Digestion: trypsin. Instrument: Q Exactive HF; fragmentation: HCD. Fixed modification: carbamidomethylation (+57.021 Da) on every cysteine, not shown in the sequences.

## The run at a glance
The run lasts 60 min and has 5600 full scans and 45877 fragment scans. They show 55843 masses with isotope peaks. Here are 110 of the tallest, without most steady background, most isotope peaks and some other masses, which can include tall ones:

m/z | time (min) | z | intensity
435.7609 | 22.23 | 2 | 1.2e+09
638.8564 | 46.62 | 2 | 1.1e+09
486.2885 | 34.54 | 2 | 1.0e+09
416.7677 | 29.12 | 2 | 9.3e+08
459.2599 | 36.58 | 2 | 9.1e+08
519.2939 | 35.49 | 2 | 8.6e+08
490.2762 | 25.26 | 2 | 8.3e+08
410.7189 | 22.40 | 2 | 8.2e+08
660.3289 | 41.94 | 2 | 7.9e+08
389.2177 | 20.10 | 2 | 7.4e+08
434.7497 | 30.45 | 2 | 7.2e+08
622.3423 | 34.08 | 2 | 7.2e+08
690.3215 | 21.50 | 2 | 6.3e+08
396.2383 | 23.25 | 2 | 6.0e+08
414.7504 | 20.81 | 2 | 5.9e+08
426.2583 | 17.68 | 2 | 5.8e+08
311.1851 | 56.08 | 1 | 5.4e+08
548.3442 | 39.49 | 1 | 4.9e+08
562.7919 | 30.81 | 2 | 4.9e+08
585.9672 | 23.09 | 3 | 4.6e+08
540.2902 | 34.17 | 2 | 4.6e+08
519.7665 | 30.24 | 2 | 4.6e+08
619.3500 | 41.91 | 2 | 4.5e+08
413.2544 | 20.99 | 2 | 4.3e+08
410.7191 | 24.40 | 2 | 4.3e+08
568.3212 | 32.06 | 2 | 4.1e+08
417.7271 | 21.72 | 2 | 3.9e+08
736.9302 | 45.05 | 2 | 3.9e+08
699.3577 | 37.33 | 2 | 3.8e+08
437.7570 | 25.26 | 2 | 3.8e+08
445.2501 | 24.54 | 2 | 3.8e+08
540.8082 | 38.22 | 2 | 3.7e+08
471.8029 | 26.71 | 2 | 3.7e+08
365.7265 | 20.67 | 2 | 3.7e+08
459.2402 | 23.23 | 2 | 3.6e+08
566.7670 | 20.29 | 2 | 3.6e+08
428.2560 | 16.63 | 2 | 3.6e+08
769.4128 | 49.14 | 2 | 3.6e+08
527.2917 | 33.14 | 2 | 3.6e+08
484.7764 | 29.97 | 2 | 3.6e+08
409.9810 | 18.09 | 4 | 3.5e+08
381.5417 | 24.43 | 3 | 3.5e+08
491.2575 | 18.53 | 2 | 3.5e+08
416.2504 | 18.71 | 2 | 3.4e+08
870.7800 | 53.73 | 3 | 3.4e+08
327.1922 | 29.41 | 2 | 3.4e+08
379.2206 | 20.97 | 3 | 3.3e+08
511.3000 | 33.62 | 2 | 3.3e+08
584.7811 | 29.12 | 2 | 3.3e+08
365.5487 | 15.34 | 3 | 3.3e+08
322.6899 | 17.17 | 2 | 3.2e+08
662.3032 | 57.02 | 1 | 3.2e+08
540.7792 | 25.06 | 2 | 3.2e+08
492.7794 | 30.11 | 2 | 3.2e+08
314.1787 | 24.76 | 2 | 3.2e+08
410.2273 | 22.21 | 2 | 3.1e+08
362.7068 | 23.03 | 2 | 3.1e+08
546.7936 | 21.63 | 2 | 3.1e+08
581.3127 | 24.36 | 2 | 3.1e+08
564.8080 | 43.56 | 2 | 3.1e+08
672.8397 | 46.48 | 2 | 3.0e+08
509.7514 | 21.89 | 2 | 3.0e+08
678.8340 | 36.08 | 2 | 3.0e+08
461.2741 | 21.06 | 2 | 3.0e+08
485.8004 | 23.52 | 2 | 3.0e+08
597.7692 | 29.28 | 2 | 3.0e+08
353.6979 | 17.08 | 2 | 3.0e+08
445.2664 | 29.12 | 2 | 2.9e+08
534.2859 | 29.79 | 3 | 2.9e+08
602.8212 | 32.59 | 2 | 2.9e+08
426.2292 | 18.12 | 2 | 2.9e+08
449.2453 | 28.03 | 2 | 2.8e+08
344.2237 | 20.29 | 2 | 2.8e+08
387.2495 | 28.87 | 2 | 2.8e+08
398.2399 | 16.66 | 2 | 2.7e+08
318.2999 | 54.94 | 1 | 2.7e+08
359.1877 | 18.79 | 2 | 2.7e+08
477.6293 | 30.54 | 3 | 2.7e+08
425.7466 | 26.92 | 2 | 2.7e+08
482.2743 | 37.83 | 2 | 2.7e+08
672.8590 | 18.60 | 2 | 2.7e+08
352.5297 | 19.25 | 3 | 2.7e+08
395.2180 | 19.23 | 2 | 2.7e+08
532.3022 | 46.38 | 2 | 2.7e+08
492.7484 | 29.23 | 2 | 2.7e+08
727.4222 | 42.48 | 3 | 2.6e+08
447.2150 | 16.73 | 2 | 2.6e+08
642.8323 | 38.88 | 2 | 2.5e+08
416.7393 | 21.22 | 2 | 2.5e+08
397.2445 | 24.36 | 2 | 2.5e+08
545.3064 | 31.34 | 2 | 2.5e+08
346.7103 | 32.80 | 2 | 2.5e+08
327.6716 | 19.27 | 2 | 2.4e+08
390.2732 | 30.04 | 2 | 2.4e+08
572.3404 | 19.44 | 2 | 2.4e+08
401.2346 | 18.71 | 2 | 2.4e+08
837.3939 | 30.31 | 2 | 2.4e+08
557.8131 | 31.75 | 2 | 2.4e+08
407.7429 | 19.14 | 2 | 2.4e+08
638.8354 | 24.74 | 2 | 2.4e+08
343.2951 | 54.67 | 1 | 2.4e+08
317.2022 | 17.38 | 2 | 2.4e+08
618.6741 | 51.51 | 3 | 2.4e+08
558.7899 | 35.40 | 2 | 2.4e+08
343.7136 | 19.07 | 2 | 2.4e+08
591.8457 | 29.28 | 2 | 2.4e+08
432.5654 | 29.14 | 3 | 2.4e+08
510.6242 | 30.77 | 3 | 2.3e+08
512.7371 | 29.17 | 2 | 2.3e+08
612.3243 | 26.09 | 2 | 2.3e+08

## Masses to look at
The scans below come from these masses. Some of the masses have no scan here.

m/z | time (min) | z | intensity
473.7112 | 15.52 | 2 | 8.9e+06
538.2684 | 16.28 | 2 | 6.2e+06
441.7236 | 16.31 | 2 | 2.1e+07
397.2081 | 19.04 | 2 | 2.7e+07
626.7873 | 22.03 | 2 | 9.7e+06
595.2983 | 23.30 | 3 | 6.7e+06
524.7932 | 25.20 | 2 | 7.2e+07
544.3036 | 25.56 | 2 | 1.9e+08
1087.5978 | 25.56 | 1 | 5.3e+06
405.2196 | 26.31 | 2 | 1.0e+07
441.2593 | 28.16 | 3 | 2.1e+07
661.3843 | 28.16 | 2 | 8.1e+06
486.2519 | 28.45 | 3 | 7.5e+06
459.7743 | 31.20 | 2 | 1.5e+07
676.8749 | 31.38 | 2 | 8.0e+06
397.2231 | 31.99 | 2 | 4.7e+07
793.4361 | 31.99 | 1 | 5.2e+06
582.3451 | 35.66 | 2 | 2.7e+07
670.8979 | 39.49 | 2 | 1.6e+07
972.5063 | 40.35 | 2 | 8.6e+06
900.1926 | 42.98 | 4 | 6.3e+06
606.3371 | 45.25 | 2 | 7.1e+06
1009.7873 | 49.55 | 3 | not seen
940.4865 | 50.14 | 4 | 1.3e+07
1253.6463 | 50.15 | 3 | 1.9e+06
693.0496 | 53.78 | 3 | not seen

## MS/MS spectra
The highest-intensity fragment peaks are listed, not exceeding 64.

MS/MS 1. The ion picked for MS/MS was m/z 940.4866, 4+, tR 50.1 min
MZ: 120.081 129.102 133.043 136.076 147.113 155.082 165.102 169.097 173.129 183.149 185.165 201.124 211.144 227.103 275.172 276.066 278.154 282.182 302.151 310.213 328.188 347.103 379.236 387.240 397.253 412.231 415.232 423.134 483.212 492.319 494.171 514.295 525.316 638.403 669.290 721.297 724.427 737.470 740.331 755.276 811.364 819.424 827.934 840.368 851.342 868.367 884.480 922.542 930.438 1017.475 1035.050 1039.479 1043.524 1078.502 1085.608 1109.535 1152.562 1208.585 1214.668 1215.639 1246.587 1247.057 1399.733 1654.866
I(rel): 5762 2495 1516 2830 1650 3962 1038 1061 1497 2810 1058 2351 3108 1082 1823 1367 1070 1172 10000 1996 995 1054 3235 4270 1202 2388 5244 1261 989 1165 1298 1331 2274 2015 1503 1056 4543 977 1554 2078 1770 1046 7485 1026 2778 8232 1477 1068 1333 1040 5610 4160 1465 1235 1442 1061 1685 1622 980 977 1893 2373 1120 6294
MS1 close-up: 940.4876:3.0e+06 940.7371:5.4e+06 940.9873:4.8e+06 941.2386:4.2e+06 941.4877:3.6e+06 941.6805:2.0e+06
Peak annotations:
m/z 147.113: y1
m/z 275.172: y3
m/z 412.231: y4
m/z 525.316: y5
m/z 638.403: y6
m/z 737.470: y7
m/z 922.542: y9
m/z 1085.608: y10
m/z 1214.668: y11
m/z 1399.733: y13
m/z 1654.866: y16
m/z 827.934: y16++
m/z 884.480: y17++
m/z 1035.050: y20++
m/z 423.134: b3
m/z 494.171: b4
m/z 755.276: b6
m/z 868.367: b7
m/z 1078.502: b9
m/z 129.102: y1-H2O
m/z 201.124: y2-NH3
m/z 819.424: y16-NH3++
m/z 851.342: b7-NH3
m/z 1246.587: b11-H2O
m/z 840.368: a7
m/z 155.082: int. PG
m/z 183.149: int. IP-CO
m/z 211.144: int. IP
m/z 276.066: int. CD
m/z 302.151: int. PGF
m/z 310.213: int. PIV
m/z 328.188: int. LVD
m/z 347.103: int. CDA
m/z 415.232: int. PGFL
m/z 120.081: immonium F
m/z 133.043: immonium C(cam)
m/z 136.076: immonium Y
Peptide call: FCDAFNIPIVSLVDVPGFLPGTGQEYNAVILHGAK
Match probability: 99%

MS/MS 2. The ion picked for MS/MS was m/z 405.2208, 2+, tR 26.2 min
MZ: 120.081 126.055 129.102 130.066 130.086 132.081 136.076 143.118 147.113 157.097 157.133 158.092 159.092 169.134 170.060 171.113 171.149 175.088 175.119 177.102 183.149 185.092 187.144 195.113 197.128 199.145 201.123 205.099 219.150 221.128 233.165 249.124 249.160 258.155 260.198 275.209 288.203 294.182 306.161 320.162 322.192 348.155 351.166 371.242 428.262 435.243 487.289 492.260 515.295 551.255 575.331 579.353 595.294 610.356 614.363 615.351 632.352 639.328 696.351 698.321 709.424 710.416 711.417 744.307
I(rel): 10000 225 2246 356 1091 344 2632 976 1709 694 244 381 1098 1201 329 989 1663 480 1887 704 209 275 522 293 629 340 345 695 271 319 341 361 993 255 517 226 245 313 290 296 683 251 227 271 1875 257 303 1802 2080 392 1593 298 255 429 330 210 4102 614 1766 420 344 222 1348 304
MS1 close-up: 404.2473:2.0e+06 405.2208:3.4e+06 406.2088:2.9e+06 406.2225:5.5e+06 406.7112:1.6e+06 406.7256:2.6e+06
Peak annotations:
m/z 175.119: y1
m/z 435.243: y3
m/z 492.260: y4
m/z 639.328: y5
m/z 696.351: y6
m/z 171.113: b2
m/z 158.092: y1-NH3
m/z 258.155: y2-CH4SO
m/z 371.242: y3-CH4SO
m/z 428.262: y4-CH4SO
m/z 575.331: y5-CH4SO
m/z 632.352: y6-CH4SO
m/z 143.118: a2
m/z 120.081: immonium F
Peptide call: LGFGLM[Oxidation]R
Match probability: 99%

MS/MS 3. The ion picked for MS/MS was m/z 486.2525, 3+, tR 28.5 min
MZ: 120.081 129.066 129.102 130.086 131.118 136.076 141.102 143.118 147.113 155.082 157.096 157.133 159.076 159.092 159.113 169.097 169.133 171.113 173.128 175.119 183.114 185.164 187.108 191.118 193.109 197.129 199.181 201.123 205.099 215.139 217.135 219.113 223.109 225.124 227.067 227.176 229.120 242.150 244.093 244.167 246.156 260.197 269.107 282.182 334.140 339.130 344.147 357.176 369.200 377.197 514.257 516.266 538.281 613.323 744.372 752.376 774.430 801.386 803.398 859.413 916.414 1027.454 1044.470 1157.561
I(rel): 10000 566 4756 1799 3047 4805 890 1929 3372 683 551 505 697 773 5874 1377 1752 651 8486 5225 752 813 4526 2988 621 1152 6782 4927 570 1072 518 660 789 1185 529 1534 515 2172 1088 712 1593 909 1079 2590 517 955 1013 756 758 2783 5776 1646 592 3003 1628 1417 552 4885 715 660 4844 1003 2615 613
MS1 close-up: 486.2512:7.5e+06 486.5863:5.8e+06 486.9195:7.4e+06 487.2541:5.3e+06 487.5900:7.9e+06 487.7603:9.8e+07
Peak annotations:
m/z 175.119: y1
m/z 246.156: y2
m/z 377.197: y3
m/z 514.257: y4
m/z 613.323: y5
m/z 744.372: y6
m/z 801.386: y7
m/z 916.414: y8
m/z 1044.470: y9
m/z 1157.561: y10
m/z 187.108: b2
m/z 1027.454: y9-NH3
m/z 169.097: b2-H2O
m/z 282.182: b3-H2O
m/z 159.113: a2
m/z 357.176: int. IQD
Peptide call: VSIIQDGMVHMAR
Match probability: 99%

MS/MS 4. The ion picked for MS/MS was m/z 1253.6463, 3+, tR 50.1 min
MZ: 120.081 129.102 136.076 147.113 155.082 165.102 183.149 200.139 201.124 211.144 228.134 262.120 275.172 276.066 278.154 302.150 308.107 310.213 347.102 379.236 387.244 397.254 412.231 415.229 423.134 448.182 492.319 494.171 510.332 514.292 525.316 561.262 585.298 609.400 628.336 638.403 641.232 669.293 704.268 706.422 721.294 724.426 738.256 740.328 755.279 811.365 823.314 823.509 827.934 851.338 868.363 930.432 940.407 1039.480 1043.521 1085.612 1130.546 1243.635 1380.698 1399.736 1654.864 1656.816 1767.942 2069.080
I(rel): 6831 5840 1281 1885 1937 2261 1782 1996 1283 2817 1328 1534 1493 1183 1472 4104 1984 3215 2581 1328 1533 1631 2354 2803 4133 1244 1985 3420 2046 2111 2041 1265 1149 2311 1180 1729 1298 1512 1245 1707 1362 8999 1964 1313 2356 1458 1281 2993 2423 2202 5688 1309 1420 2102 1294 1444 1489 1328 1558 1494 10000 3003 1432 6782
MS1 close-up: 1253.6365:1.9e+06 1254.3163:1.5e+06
Same neutral mass as scan 1, in a different charge state and at about the same time. Recurring here: scan 1's y3, y4, y5, y6, y10, y13, y16 and y16++.
Peak annotations:
m/z 147.113: y1
m/z 275.172: y3
m/z 412.231: y4
m/z 525.316: y5
m/z 638.403: y6
m/z 1085.612: y10
m/z 1399.736: y13
m/z 1654.864: y16
m/z 827.934: y16++
m/z 1767.942: y17
m/z 2069.080: y20
m/z 308.107: b2
m/z 423.134: b3
m/z 494.171: b4
m/z 755.279: b6
m/z 868.363: b7
m/z 129.102: y1-H2O
m/z 200.139: y2-H2O
m/z 201.124: y2-NH3
m/z 738.256: b6-NH3
m/z 851.338: b7-NH3
m/z 155.082: int. PG
m/z 183.149: int. IP-CO
m/z 211.144: int. IP
m/z 228.134: int. NI
m/z 262.120: int. FN
m/z 276.066: int. CD
m/z 302.150: int. PGF
m/z 310.213: int. PIV
m/z 347.102: int. CDA
m/z 448.182: int. DAFN
m/z 510.332: int. PIVSL
m/z 609.400: int. PIVSLV
m/z 120.081: immonium F
m/z 136.076: immonium Y
Peptide call: FCDAFNIPIVSLVDVPGFLPGTGQEYNAVILHGAK
Match probability: 90%

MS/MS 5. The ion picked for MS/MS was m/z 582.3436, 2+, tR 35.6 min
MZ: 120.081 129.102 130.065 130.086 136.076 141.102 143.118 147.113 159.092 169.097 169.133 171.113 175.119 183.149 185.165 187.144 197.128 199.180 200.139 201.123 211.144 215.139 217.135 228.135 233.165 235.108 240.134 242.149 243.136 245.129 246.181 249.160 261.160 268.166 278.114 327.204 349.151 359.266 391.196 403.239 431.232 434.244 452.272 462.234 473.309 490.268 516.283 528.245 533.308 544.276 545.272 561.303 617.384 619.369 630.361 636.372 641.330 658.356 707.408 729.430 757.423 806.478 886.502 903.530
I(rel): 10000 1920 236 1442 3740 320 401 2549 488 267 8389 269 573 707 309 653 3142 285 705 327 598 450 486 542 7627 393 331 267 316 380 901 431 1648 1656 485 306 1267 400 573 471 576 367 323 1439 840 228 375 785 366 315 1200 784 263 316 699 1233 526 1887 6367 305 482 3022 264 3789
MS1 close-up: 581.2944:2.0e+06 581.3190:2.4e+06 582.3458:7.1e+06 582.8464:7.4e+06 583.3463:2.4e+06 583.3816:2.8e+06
Peak annotations:
m/z 147.113: y1
m/z 246.181: y2
m/z 359.266: y3
m/z 473.309: y4
m/z 636.372: y5
m/z 707.408: y6
m/z 806.478: y7
m/z 903.530: y8
m/z 452.272: y8++
m/z 261.160: b2
m/z 129.102: y1-H2O
m/z 130.086: y1-NH3
m/z 886.502: y8-NH3
m/z 233.165: a2
m/z 143.118: int. VA-CO
m/z 169.133: int. PV-CO
m/z 171.113: int. VA
m/z 197.128: int. PV
m/z 200.139: int. NL-CO
m/z 217.135: int. FP-CO
m/z 228.135: int. NL
m/z 235.108: int. AY
m/z 245.129: int. FP
m/z 268.166: int. PVA
m/z 278.114: int. YN
m/z 327.204: int. NLV
m/z 349.151: int. AYN
m/z 391.196: int. YNL
m/z 431.232: int. PVAY
m/z 462.234: int. AYNL
m/z 490.268: int. YNLV
m/z 545.272: int. PVAYN
m/z 658.356: int. PVAYNL
m/z 120.081: immonium F
m/z 136.076: immonium Y
Peptide call: IFPVAYNLVK
Match probability: 99%

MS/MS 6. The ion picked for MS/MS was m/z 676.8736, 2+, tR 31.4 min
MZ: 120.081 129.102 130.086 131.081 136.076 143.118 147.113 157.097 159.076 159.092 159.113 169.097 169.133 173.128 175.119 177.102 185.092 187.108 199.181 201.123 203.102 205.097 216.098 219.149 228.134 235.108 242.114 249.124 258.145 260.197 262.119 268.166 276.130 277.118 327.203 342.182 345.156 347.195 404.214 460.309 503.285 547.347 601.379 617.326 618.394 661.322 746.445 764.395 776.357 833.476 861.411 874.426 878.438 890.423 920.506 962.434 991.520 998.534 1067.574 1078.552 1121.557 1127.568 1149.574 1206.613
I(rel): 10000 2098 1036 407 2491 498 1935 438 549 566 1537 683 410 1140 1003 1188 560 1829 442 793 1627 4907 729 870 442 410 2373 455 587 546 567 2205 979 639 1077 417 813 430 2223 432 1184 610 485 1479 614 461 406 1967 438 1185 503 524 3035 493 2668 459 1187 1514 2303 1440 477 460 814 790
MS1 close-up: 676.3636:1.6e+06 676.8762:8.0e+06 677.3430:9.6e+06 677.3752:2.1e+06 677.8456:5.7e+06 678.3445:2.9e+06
Peak annotations:
m/z 147.113: y1
m/z 260.197: y2
m/z 460.309: y4
m/z 547.347: y5
m/z 746.445: y7
m/z 833.476: y8
m/z 920.506: y9
m/z 1067.574: y10
m/z 187.108: b2
m/z 129.102: y1-H2O
m/z 130.086: y1-NH3
m/z 169.097: b2-H2O
m/z 268.166: b3-H2O
m/z 159.113: a2
m/z 120.081: immonium F
Peptide call: VSVFSSQASSLIK
Match probability: 99%

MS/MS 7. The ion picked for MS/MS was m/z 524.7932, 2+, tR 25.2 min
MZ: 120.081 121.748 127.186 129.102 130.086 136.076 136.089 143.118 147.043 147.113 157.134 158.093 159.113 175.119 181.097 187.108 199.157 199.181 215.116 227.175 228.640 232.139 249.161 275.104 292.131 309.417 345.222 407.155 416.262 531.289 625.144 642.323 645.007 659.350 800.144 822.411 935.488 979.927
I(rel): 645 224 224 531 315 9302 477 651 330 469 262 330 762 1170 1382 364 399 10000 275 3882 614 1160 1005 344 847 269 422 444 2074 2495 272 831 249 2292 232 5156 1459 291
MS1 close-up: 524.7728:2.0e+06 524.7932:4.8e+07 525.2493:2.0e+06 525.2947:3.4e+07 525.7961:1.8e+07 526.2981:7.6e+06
Peak annotations:
m/z 175.119: y1
m/z 232.139: y2
m/z 345.222: y3
m/z 416.262: y4
m/z 531.289: y5
m/z 659.350: y6
m/z 822.411: y7
m/z 935.488: y8
m/z 227.175: b2
m/z 158.093: y1-NH3
m/z 215.116: y2-NH3
m/z 642.323: y6-NH3
m/z 199.181: a2
m/z 292.131: int. YQ
m/z 407.155: int. YQD
m/z 136.076: immonium Y
Peptide call: ILYQDALGR
Match probability: 99%

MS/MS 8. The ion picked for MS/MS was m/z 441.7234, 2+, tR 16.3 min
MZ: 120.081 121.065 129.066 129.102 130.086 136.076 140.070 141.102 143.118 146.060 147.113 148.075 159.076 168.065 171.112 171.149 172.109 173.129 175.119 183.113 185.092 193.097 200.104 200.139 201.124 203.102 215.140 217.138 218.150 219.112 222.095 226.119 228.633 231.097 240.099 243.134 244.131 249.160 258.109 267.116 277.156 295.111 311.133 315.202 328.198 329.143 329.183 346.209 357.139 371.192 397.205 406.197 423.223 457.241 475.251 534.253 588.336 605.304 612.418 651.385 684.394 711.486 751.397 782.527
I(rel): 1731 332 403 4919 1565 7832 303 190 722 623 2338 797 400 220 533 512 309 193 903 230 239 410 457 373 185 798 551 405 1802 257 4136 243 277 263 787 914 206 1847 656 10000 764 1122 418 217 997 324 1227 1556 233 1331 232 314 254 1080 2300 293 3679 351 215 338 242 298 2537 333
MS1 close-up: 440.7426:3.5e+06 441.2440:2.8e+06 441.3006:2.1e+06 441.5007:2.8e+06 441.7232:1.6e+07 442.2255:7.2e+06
Peak annotations:
m/z 147.113: y1
m/z 218.150: y2
m/z 346.209: y3
m/z 475.251: y4
m/z 588.336: y5
m/z 751.397: y6
m/z 295.111: b2
m/z 129.102: y1-H2O
m/z 130.086: y1-NH3
m/z 200.139: y2-H2O
m/z 201.124: y2-NH3
m/z 328.198: y3-H2O
m/z 329.183: y3-NH3
m/z 457.241: y4-H2O
m/z 267.116: a2
m/z 172.109: int. QA-CO
m/z 200.104: int. QA
m/z 215.140: int. IE-CO
m/z 240.099: int. EQ-H2O
m/z 243.134: int. IE
m/z 249.160: int. YI-CO
m/z 258.109: int. EQ
m/z 277.156: int. YI
m/z 311.133: int. EQA-H2O
m/z 329.143: int. EQA
m/z 371.192: int. IEQ
m/z 406.197: int. YIE
m/z 534.253: int. YIEQ
m/z 136.076: immonium Y
Peptide call: MYIEQAK
Match probability: 99%

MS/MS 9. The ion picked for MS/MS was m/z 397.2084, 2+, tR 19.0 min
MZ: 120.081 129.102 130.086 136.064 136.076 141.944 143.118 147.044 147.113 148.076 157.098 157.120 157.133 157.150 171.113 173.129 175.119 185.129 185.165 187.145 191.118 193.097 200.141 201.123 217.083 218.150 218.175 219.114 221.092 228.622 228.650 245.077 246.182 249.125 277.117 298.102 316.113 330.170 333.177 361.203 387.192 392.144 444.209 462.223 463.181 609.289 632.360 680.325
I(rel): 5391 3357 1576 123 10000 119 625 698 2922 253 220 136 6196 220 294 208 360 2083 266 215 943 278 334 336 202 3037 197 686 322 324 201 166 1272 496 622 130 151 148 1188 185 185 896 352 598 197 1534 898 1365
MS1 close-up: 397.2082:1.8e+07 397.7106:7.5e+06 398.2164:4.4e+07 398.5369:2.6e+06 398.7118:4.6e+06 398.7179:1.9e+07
Peak annotations:
m/z 147.113: y1
m/z 218.150: y2
m/z 333.177: y3
m/z 462.223: y4
m/z 609.289: y5
m/z 680.325: y6
m/z 185.129: b2
m/z 129.102: y1-H2O
m/z 130.086: y1-NH3
m/z 200.141: y2-H2O
m/z 201.123: y2-NH3
m/z 444.209: y4-H2O
m/z 157.133: a2
m/z 191.118: int. AF-CO
m/z 217.083: int. ED-CO
m/z 219.114: int. AF
m/z 245.077: int. ED
m/z 249.125: int. FE-CO
m/z 277.117: int. FE
m/z 298.102: int. EDA-H2O
m/z 316.113: int. EDA
m/z 392.144: int. FED
m/z 463.181: int. AFED
m/z 120.081: immonium F
Peptide call: LAFEDAK
Match probability: 98%

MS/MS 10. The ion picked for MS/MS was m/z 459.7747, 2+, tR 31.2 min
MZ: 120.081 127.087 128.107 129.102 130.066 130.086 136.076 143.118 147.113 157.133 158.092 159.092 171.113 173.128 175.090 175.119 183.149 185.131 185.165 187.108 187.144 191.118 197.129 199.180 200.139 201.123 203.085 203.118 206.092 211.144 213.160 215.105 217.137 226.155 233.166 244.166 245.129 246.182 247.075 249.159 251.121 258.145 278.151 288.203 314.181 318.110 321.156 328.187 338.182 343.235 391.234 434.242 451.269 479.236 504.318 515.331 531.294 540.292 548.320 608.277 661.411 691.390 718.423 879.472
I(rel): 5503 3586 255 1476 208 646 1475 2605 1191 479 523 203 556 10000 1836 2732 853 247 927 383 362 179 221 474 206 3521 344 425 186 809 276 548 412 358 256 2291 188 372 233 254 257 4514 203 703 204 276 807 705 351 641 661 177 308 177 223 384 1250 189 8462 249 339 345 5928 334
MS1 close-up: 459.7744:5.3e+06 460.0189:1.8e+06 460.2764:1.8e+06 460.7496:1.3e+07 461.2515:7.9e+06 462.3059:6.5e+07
Peak annotations:
m/z 175.119: y1
m/z 338.182: y2
m/z 451.269: y3
m/z 548.320: y4
m/z 718.423: y6
m/z 201.123: b2
m/z 258.145: b3
m/z 158.092: y1-NH3
m/z 321.156: y2-NH3
m/z 434.242: y3-NH3
m/z 531.294: y4-NH3
m/z 173.128: a2
m/z 143.118: int. LG-CO
m/z 171.113: int. LG
m/z 183.149: int. IP-CO
m/z 211.144: int. IP
m/z 136.076: immonium Y
Peptide call: SLGIPLYR
Match probability: 95%

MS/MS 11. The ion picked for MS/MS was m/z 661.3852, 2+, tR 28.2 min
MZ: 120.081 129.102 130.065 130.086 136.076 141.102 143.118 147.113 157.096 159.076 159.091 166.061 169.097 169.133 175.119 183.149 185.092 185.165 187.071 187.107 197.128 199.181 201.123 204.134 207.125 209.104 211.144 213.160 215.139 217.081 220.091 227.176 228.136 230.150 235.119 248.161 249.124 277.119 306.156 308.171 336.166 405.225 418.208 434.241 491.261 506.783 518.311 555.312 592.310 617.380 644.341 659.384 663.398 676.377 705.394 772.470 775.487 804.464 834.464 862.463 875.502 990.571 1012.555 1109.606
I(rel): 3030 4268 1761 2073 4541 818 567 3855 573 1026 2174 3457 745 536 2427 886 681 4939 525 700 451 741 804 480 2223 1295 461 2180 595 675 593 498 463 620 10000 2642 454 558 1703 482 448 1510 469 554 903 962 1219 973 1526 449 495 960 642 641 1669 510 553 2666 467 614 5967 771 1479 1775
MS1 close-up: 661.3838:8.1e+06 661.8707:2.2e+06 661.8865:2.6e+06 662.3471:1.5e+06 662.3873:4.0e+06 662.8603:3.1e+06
Peak annotations:
m/z 147.113: y1
m/z 248.161: y2
m/z 434.241: y3
m/z 491.261: y4
m/z 592.310: y5
m/z 705.394: y6
m/z 804.464: y7
m/z 875.502: y8
m/z 1012.555: y9
m/z 506.783: y9++
m/z 1109.606: y10
m/z 555.312: y10++
m/z 213.160: b2
m/z 518.311: b5
m/z 617.380: b6
m/z 129.102: y1-H2O
m/z 130.086: y1-NH3
m/z 230.150: y2-H2O
m/z 185.165: a2
m/z 159.076: int. TG
m/z 183.149: int. LP-CO
m/z 197.128: int. IT-H2O
m/z 207.125: int. PH-CO
m/z 209.104: int. HA
m/z 211.144: int. LP
m/z 215.139: int. IT
m/z 235.119: int. PH
m/z 306.156: int. PHA
m/z 308.171: int. HAV
m/z 405.225: int. PHAV
m/z 159.091: immonium W
Peptide call: VLPHAVITGWTK
Match probability: 99%

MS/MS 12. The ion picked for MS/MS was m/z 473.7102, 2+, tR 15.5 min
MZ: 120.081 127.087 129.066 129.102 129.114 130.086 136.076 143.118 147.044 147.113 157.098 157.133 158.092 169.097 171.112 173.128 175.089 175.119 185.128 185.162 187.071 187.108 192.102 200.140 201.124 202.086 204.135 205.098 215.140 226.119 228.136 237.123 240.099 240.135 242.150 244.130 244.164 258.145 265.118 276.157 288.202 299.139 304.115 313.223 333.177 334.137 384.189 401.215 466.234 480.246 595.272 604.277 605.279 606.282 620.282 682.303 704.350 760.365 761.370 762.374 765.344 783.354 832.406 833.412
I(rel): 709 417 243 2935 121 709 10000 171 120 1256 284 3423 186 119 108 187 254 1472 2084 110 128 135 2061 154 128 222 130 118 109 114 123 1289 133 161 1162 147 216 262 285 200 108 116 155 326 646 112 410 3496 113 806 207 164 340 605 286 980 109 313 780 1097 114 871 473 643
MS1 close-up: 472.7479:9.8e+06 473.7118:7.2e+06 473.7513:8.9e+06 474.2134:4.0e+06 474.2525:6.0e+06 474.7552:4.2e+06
Peak annotations:
m/z 147.113: y1
m/z 276.157: y2
m/z 333.177: y3
m/z 480.246: y4
m/z 595.272: y5
m/z 682.303: y6
m/z 783.354: y7
m/z 265.118: b2
m/z 129.102: y1-H2O
m/z 130.086: y1-NH3
m/z 258.145: y2-H2O
m/z 765.344: y7-H2O
m/z 334.137: b3-H2O
m/z 237.123: a2
m/z 187.071: int. GE
m/z 205.098: int. FG
m/z 304.115: int. TSD
m/z 120.081: immonium F
m/z 136.076: immonium Y
Peptide call: YTSDFGEK
Match probability: 99%

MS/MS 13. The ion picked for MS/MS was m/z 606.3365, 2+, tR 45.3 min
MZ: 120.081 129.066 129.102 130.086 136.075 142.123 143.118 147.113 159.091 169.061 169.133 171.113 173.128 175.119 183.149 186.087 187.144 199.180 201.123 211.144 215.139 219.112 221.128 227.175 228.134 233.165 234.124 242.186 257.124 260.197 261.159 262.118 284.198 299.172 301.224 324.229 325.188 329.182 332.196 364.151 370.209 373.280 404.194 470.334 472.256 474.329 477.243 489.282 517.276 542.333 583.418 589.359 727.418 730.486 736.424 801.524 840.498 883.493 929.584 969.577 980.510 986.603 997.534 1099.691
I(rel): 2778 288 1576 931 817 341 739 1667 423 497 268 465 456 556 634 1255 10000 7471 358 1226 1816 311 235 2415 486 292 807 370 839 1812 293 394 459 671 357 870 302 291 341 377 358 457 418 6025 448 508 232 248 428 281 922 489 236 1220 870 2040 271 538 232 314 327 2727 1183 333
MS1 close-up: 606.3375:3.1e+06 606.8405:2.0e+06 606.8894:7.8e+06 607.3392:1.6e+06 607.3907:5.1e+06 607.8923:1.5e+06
Peak annotations:
m/z 147.113: y1
m/z 260.197: y2
m/z 373.280: y3
m/z 474.329: y4
m/z 589.359: y5
m/z 736.424: y6
m/z 883.493: y7
m/z 997.534: y8
m/z 215.139: b2
m/z 329.182: b3
m/z 129.102: y1-H2O
m/z 130.086: y1-NH3
m/z 242.186: y2-H2O
m/z 980.510: y8-NH3
m/z 187.144: a2
m/z 364.151: int. FDT
m/z 120.081: immonium F
Peptide call: TLNFFDTLLK
Match probability: 99%

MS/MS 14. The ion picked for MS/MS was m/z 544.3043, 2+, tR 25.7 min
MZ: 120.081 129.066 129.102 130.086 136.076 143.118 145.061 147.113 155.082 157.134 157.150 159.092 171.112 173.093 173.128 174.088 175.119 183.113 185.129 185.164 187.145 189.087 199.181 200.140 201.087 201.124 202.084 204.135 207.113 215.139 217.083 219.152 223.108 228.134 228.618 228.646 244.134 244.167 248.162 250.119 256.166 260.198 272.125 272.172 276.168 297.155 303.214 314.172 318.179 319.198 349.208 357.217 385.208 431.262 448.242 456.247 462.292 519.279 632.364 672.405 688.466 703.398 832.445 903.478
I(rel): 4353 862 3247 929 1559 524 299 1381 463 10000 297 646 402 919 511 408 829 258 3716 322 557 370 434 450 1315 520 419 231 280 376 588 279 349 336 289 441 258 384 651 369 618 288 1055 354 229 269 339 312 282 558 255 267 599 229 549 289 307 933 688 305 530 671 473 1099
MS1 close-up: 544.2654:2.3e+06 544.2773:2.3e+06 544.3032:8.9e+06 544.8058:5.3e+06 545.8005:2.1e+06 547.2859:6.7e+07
Peak annotations:
m/z 147.113: y1
m/z 248.162: y2
m/z 319.198: y3
m/z 448.242: y4
m/z 519.279: y5
m/z 632.364: y6
m/z 703.398: y7
m/z 832.445: y8
m/z 903.478: y9
m/z 185.129: b2
m/z 256.166: b3
m/z 385.208: b4
m/z 456.247: b5
m/z 129.102: y1-H2O
m/z 130.086: y1-NH3
m/z 157.134: a2
m/z 357.217: a4
m/z 155.082: int. AT-H2O
m/z 173.093: int. AT
m/z 201.087: int. AE
m/z 272.125: int. AEA
m/z 314.172: int. IAE
Peptide call: AIAEAIAEATK
Match probability: 99%

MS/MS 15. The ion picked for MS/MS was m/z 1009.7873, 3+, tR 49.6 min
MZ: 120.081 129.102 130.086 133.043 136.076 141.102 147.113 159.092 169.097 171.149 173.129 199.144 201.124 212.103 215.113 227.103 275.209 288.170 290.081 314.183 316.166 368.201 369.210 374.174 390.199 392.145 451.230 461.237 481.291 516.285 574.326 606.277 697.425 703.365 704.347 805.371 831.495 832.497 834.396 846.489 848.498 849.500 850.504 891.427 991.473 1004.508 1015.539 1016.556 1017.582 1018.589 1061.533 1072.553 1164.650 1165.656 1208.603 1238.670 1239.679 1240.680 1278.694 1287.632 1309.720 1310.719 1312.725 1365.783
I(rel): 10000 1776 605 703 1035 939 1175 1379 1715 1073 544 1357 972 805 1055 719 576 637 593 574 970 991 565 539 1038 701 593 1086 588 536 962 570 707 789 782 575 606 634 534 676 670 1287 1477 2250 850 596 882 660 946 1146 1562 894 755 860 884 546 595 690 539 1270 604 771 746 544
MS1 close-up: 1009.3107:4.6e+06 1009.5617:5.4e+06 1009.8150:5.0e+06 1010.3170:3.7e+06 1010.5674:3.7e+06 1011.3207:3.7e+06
Peak annotations:
m/z 147.113: y1
m/z 390.199: y3
m/z 461.237: y4
m/z 574.326: y5
m/z 703.365: y6
m/z 891.427: y8
m/z 1004.508: y9
m/z 1061.533: y10
m/z 1208.603: y11
m/z 606.277: b6
m/z 991.473: b10
m/z 129.102: y1-H2O
m/z 130.086: y1-NH3
m/z 374.174: int. MEL
m/z 392.145: int. FED
m/z 120.081: immonium F
m/z 133.043: immonium C(cam)
m/z 159.092: immonium W
Peptide call: GHGPAWANSLFEDFCEFGLGMELANEK selected as M+1
Match probability: 90%

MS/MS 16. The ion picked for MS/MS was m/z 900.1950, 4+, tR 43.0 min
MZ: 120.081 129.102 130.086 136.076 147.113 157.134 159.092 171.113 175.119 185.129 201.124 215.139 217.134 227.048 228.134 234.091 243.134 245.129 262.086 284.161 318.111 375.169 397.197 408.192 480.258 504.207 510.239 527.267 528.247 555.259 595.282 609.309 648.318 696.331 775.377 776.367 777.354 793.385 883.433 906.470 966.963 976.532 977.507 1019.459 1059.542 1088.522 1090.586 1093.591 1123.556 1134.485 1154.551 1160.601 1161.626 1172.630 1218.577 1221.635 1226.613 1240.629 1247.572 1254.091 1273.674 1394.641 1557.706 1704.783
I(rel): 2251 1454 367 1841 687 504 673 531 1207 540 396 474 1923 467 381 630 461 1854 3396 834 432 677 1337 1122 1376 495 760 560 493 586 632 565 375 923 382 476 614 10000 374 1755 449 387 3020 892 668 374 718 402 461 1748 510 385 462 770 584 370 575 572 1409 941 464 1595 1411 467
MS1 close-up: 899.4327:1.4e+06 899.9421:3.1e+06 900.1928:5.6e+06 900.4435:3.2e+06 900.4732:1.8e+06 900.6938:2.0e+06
Peak annotations:
m/z 175.119: y1
m/z 480.258: y4
m/z 595.282: y5
m/z 696.331: y6
m/z 793.385: y7
m/z 397.197: y7++
m/z 906.470: y8
m/z 977.507: y9
m/z 1090.586: y10
m/z 1161.626: y11
m/z 262.086: b2
m/z 375.169: b3
m/z 504.207: b4
m/z 1218.577: b23++
m/z 1254.091: b24++
m/z 775.377: y7-H2O
m/z 776.367: y7-NH3
m/z 234.091: a2
m/z 157.134: int. AL-CO
m/z 171.113: int. LG
m/z 185.129: int. AL
m/z 201.124: int. SL
m/z 215.139: int. IE-CO
m/z 243.134: int. IE
m/z 120.081: immonium F
Peptide call: TCIEAMAAALGHTQSLHTNALDEAIALPTDFSAR selected as M+1
Match probability: 90%

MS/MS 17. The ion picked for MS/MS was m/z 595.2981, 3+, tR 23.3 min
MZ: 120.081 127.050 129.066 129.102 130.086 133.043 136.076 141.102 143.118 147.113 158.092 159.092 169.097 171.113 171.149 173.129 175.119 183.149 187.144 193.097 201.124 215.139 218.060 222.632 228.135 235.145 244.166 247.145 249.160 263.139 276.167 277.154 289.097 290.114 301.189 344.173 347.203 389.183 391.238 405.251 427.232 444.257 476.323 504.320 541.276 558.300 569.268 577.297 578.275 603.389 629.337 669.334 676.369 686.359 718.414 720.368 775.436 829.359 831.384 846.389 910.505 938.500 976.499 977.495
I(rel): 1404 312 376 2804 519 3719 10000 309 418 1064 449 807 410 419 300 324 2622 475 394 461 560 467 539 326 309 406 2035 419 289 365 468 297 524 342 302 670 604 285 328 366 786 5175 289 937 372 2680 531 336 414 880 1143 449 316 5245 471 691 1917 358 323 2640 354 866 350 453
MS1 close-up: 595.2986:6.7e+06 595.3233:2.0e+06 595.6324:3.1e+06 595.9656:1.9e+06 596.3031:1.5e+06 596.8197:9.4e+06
Peak annotations:
m/z 175.119: y1
m/z 276.167: y2
m/z 347.203: y3
m/z 444.257: y4
m/z 222.632: y4++
m/z 558.300: y5
m/z 629.337: y6
m/z 686.359: y7
m/z 846.389: y8
m/z 405.251: b3
m/z 504.320: b4
m/z 603.389: b5
m/z 718.414: b6
m/z 775.436: b7
m/z 938.500: b8
m/z 578.275: b10++
m/z 158.092: y1-NH3
m/z 427.232: y4-NH3
m/z 541.276: y5-NH3
m/z 669.334: y7-NH3
m/z 829.359: y8-NH3
m/z 569.268: b10-H2O++
m/z 476.323: a4
m/z 910.505: a8
m/z 129.066: int. GA
m/z 141.102: int. PA-CO
m/z 169.097: int. PA
m/z 218.060: int. CG
m/z 235.145: int. YV-CO
m/z 249.160: int. LY-CO
m/z 263.139: int. YV
m/z 277.154: int. LY
m/z 289.097: int. CGA
m/z 133.043: immonium C(cam)
m/z 136.076: immonium Y
Peptide call: KLYVVDGYCGANPATR
Match probability: 99%

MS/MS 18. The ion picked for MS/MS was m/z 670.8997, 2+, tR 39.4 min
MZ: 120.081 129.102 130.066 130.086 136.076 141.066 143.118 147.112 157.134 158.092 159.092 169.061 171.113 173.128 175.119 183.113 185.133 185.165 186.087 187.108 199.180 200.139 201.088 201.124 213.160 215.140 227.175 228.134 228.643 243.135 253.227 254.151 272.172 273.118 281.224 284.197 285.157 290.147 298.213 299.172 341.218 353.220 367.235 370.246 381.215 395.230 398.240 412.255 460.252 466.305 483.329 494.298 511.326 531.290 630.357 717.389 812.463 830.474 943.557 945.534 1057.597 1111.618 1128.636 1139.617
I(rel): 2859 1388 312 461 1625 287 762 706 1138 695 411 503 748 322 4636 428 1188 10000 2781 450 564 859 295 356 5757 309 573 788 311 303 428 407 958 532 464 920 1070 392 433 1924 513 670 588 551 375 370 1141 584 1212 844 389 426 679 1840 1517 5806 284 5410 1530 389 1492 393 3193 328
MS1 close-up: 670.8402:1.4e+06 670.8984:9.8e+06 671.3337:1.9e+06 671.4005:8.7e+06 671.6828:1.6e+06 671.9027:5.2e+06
Peak annotations:
m/z 175.119: y1
m/z 290.147: y2
m/z 460.252: y4
m/z 531.290: y5
m/z 630.357: y6
m/z 717.389: y7
m/z 830.474: y8
m/z 943.557: y9
m/z 1057.597: y10
m/z 1128.636: y11
m/z 213.160: b2
m/z 284.197: b3
m/z 398.240: b4
m/z 511.326: b5
m/z 158.092: y1-NH3
m/z 273.118: y2-NH3
m/z 812.463: y8-H2O
m/z 1111.618: y11-NH3
m/z 381.215: b4-NH3
m/z 494.298: b5-NH3
m/z 185.165: a2
m/z 370.246: a4
m/z 483.329: a5
m/z 143.118: int. VA-CO
m/z 171.113: int. VA
m/z 173.128: int. LS-CO
m/z 183.113: int. LS-H2O
m/z 186.087: int. AN
m/z 187.108: int. SV
m/z 199.180: int. LL-CO
m/z 200.139: int. NL-CO
m/z 201.124: int. LS
m/z 227.175: int. LL
m/z 228.134: int. NL
m/z 285.157: int. VAN
m/z 299.172: int. ANL
m/z 341.218: int. NLL
m/z 412.255: int. ANLL
Peptide call: LVANLLSVAGIDR
Match probability: 99%

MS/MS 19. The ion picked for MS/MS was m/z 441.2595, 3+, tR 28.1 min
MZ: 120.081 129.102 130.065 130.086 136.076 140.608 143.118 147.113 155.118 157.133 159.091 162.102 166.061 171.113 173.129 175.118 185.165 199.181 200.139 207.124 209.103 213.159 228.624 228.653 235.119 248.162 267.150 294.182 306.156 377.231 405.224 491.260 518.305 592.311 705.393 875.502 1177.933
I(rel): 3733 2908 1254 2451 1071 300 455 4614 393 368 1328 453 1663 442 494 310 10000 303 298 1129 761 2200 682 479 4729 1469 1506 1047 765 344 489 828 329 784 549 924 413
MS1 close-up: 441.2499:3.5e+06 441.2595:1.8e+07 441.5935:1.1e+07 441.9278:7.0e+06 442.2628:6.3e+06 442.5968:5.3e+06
The same neutral mass as scan 11, in a different charge state and at about the same time. Shared peaks include scan 11's b2, b5, y1, y2, y4, y5, y6 and y8.
Peak annotations:
m/z 147.113: y1
m/z 248.162: y2
m/z 491.260: y4
m/z 592.311: y5
m/z 705.393: y6
m/z 875.502: y8
m/z 213.159: b2
m/z 518.305: b5
m/z 129.102: y1-H2O
m/z 130.086: y1-NH3
m/z 185.165: a2
m/z 143.118: int. AV-CO
m/z 171.113: int. AV
m/z 207.124: int. PH-CO
m/z 209.103: int. HA
m/z 235.119: int. PH
m/z 306.156: int. PHA
m/z 405.224: int. PHAV
m/z 159.091: immonium W
Peptide call: VLPHAVITGWTK
Match probability: 99%

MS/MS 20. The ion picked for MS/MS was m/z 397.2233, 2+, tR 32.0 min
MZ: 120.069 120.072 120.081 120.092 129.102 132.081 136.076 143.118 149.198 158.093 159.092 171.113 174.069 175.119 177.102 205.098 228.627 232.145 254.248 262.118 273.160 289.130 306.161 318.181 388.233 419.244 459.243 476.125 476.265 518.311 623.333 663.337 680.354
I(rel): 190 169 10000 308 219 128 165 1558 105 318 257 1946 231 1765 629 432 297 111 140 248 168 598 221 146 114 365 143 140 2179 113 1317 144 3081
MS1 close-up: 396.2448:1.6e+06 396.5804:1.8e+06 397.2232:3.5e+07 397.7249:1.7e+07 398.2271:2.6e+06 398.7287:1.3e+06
Against scan 2, this peptide measures about 16.00 Da lighter. The peaks in common include that scan's b2 and y1. Shifted by that mass: scan 2's y3 to 419.244, y4 to 476.265, y5 to 623.333, y6 to 680.354.
Peak annotations:
m/z 175.119: y1
m/z 306.161: y2
m/z 419.244: y3
m/z 476.265: y4
m/z 623.333: y5
m/z 680.354: y6
m/z 171.113: b2
m/z 318.181: b3
m/z 158.093: y1-NH3
m/z 289.130: y2-NH3
m/z 143.118: a2
m/z 177.102: int. GF-CO
m/z 205.098: int. GF
m/z 262.118: int. GFG
m/z 120.081: immonium F
Peptide call: LGFGLMR
Match probability: 99%

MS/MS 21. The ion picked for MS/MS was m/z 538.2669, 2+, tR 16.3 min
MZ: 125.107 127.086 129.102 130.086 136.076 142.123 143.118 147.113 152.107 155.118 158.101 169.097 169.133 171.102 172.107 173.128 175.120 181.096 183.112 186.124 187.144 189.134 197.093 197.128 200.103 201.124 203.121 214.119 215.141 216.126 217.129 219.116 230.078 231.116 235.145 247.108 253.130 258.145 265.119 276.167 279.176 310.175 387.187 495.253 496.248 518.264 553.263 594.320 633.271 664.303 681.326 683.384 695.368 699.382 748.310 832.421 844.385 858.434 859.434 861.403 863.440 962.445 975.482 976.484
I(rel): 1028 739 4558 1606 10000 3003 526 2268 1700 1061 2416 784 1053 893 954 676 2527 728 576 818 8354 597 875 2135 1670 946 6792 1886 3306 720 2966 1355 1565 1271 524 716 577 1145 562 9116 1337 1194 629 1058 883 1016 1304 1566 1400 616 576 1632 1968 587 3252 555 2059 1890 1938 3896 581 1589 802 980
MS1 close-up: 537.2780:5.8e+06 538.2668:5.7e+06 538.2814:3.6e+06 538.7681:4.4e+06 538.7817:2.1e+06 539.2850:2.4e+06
Peak annotations:
m/z 147.113: y1
m/z 518.264: y4
m/z 748.310: y6
m/z 861.403: y7
m/z 962.445: y8
m/z 215.141: b2
m/z 129.102: y1-H2O
m/z 130.086: y1-NH3
m/z 258.145: y2-H2O
m/z 387.187: y3-NH3
m/z 844.385: y7-NH3
m/z 197.128: b2-H2O
m/z 187.144: a2
Peptide call: LTLDDNQEK
Match probability: 90%

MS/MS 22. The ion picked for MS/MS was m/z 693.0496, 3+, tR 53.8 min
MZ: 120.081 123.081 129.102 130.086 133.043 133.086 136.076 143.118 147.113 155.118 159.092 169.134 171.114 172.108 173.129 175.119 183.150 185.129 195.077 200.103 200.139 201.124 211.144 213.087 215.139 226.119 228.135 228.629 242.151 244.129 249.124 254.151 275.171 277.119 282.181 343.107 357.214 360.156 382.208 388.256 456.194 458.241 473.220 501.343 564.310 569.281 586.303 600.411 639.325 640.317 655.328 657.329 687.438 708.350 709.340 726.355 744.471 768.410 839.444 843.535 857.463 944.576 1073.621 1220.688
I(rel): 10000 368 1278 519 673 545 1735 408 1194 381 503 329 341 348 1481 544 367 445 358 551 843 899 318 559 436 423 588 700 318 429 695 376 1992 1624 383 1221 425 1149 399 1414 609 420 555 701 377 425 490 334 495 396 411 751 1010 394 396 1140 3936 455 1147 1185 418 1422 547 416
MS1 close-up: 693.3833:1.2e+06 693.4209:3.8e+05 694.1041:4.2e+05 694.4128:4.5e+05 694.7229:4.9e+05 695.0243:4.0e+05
Peak annotations:
m/z 147.113: y1
m/z 275.171: y3
m/z 388.256: y4
m/z 501.343: y5
m/z 600.411: y6
m/z 687.438: y7
m/z 744.471: y8
m/z 843.535: y9
m/z 944.576: y10
m/z 1073.621: y11
m/z 1220.688: y12
m/z 200.103: b2
m/z 473.220: b4
m/z 586.303: b5
m/z 657.329: b6
m/z 857.463: b8
m/z 129.102: y1-H2O
m/z 130.086: y1-NH3
m/z 200.139: y2-H2O
m/z 201.124: y2-NH3
m/z 343.107: b3-NH3
m/z 456.194: b4-NH3
m/z 569.281: b5-NH3
m/z 639.325: b6-H2O
m/z 640.317: b6-NH3
m/z 726.355: b7-H2O
m/z 839.444: b8-H2O
m/z 172.108: a2
m/z 143.118: int. LG-CO
m/z 171.114: int. LG
m/z 185.129: int. LA
m/z 226.119: int. VGS-H2O
m/z 242.151: int. LGA
m/z 244.129: int. VGS
m/z 249.124: int. FE-CO
m/z 277.119: int. FE
m/z 357.214: int. GSVL
m/z 458.241: int. ACIL
m/z 120.081: immonium F
m/z 133.043: immonium C(cam)
Peptide call: QACILASIFETVGSVLLGAK
Match probability: 99%

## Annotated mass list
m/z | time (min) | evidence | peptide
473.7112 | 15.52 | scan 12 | YTSDFGEK
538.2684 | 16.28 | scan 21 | LTLDDNQEK
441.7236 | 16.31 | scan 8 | MYIEQAK
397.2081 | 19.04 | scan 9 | LAFEDAK
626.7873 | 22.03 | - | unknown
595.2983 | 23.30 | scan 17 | KLYVVDGYCGANPATR
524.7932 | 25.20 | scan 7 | ILYQDALGR
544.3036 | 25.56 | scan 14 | AIAEAIAEATK
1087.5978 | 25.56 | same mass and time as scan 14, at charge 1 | AIAEAIAEATK
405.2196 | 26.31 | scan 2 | LGFGLM[Oxidation]R
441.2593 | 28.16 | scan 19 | VLPHAVITGWTK
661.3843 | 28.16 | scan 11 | VLPHAVITGWTK
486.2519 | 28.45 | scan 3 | VSIIQDGMVHMAR
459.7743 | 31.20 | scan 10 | SLGIPLYR
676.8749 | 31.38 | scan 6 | VSVFSSQASSLIK
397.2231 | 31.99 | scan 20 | LGFGLMR
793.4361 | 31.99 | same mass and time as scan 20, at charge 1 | LGFGLMR
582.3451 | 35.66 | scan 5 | IFPVAYNLVK
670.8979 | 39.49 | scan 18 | LVANLLSVAGIDR
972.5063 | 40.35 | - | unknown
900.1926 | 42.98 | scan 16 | TCIEAMAAALGHTQSLHTNALDEAIALPTDFSAR selected as M+1
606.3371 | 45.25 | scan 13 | TLNFFDTLLK
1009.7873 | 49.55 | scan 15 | GHGPAWANSLFEDFCEFGLGMELANEK selected as M+1
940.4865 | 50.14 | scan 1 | FCDAFNIPIVSLVDVPGFLPGTGQEYNAVILHGAK
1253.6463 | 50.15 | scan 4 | FCDAFNIPIVSLVDVPGFLPGTGQEYNAVILHGAK
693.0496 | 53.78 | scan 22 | QACILASIFETVGSVLLGAK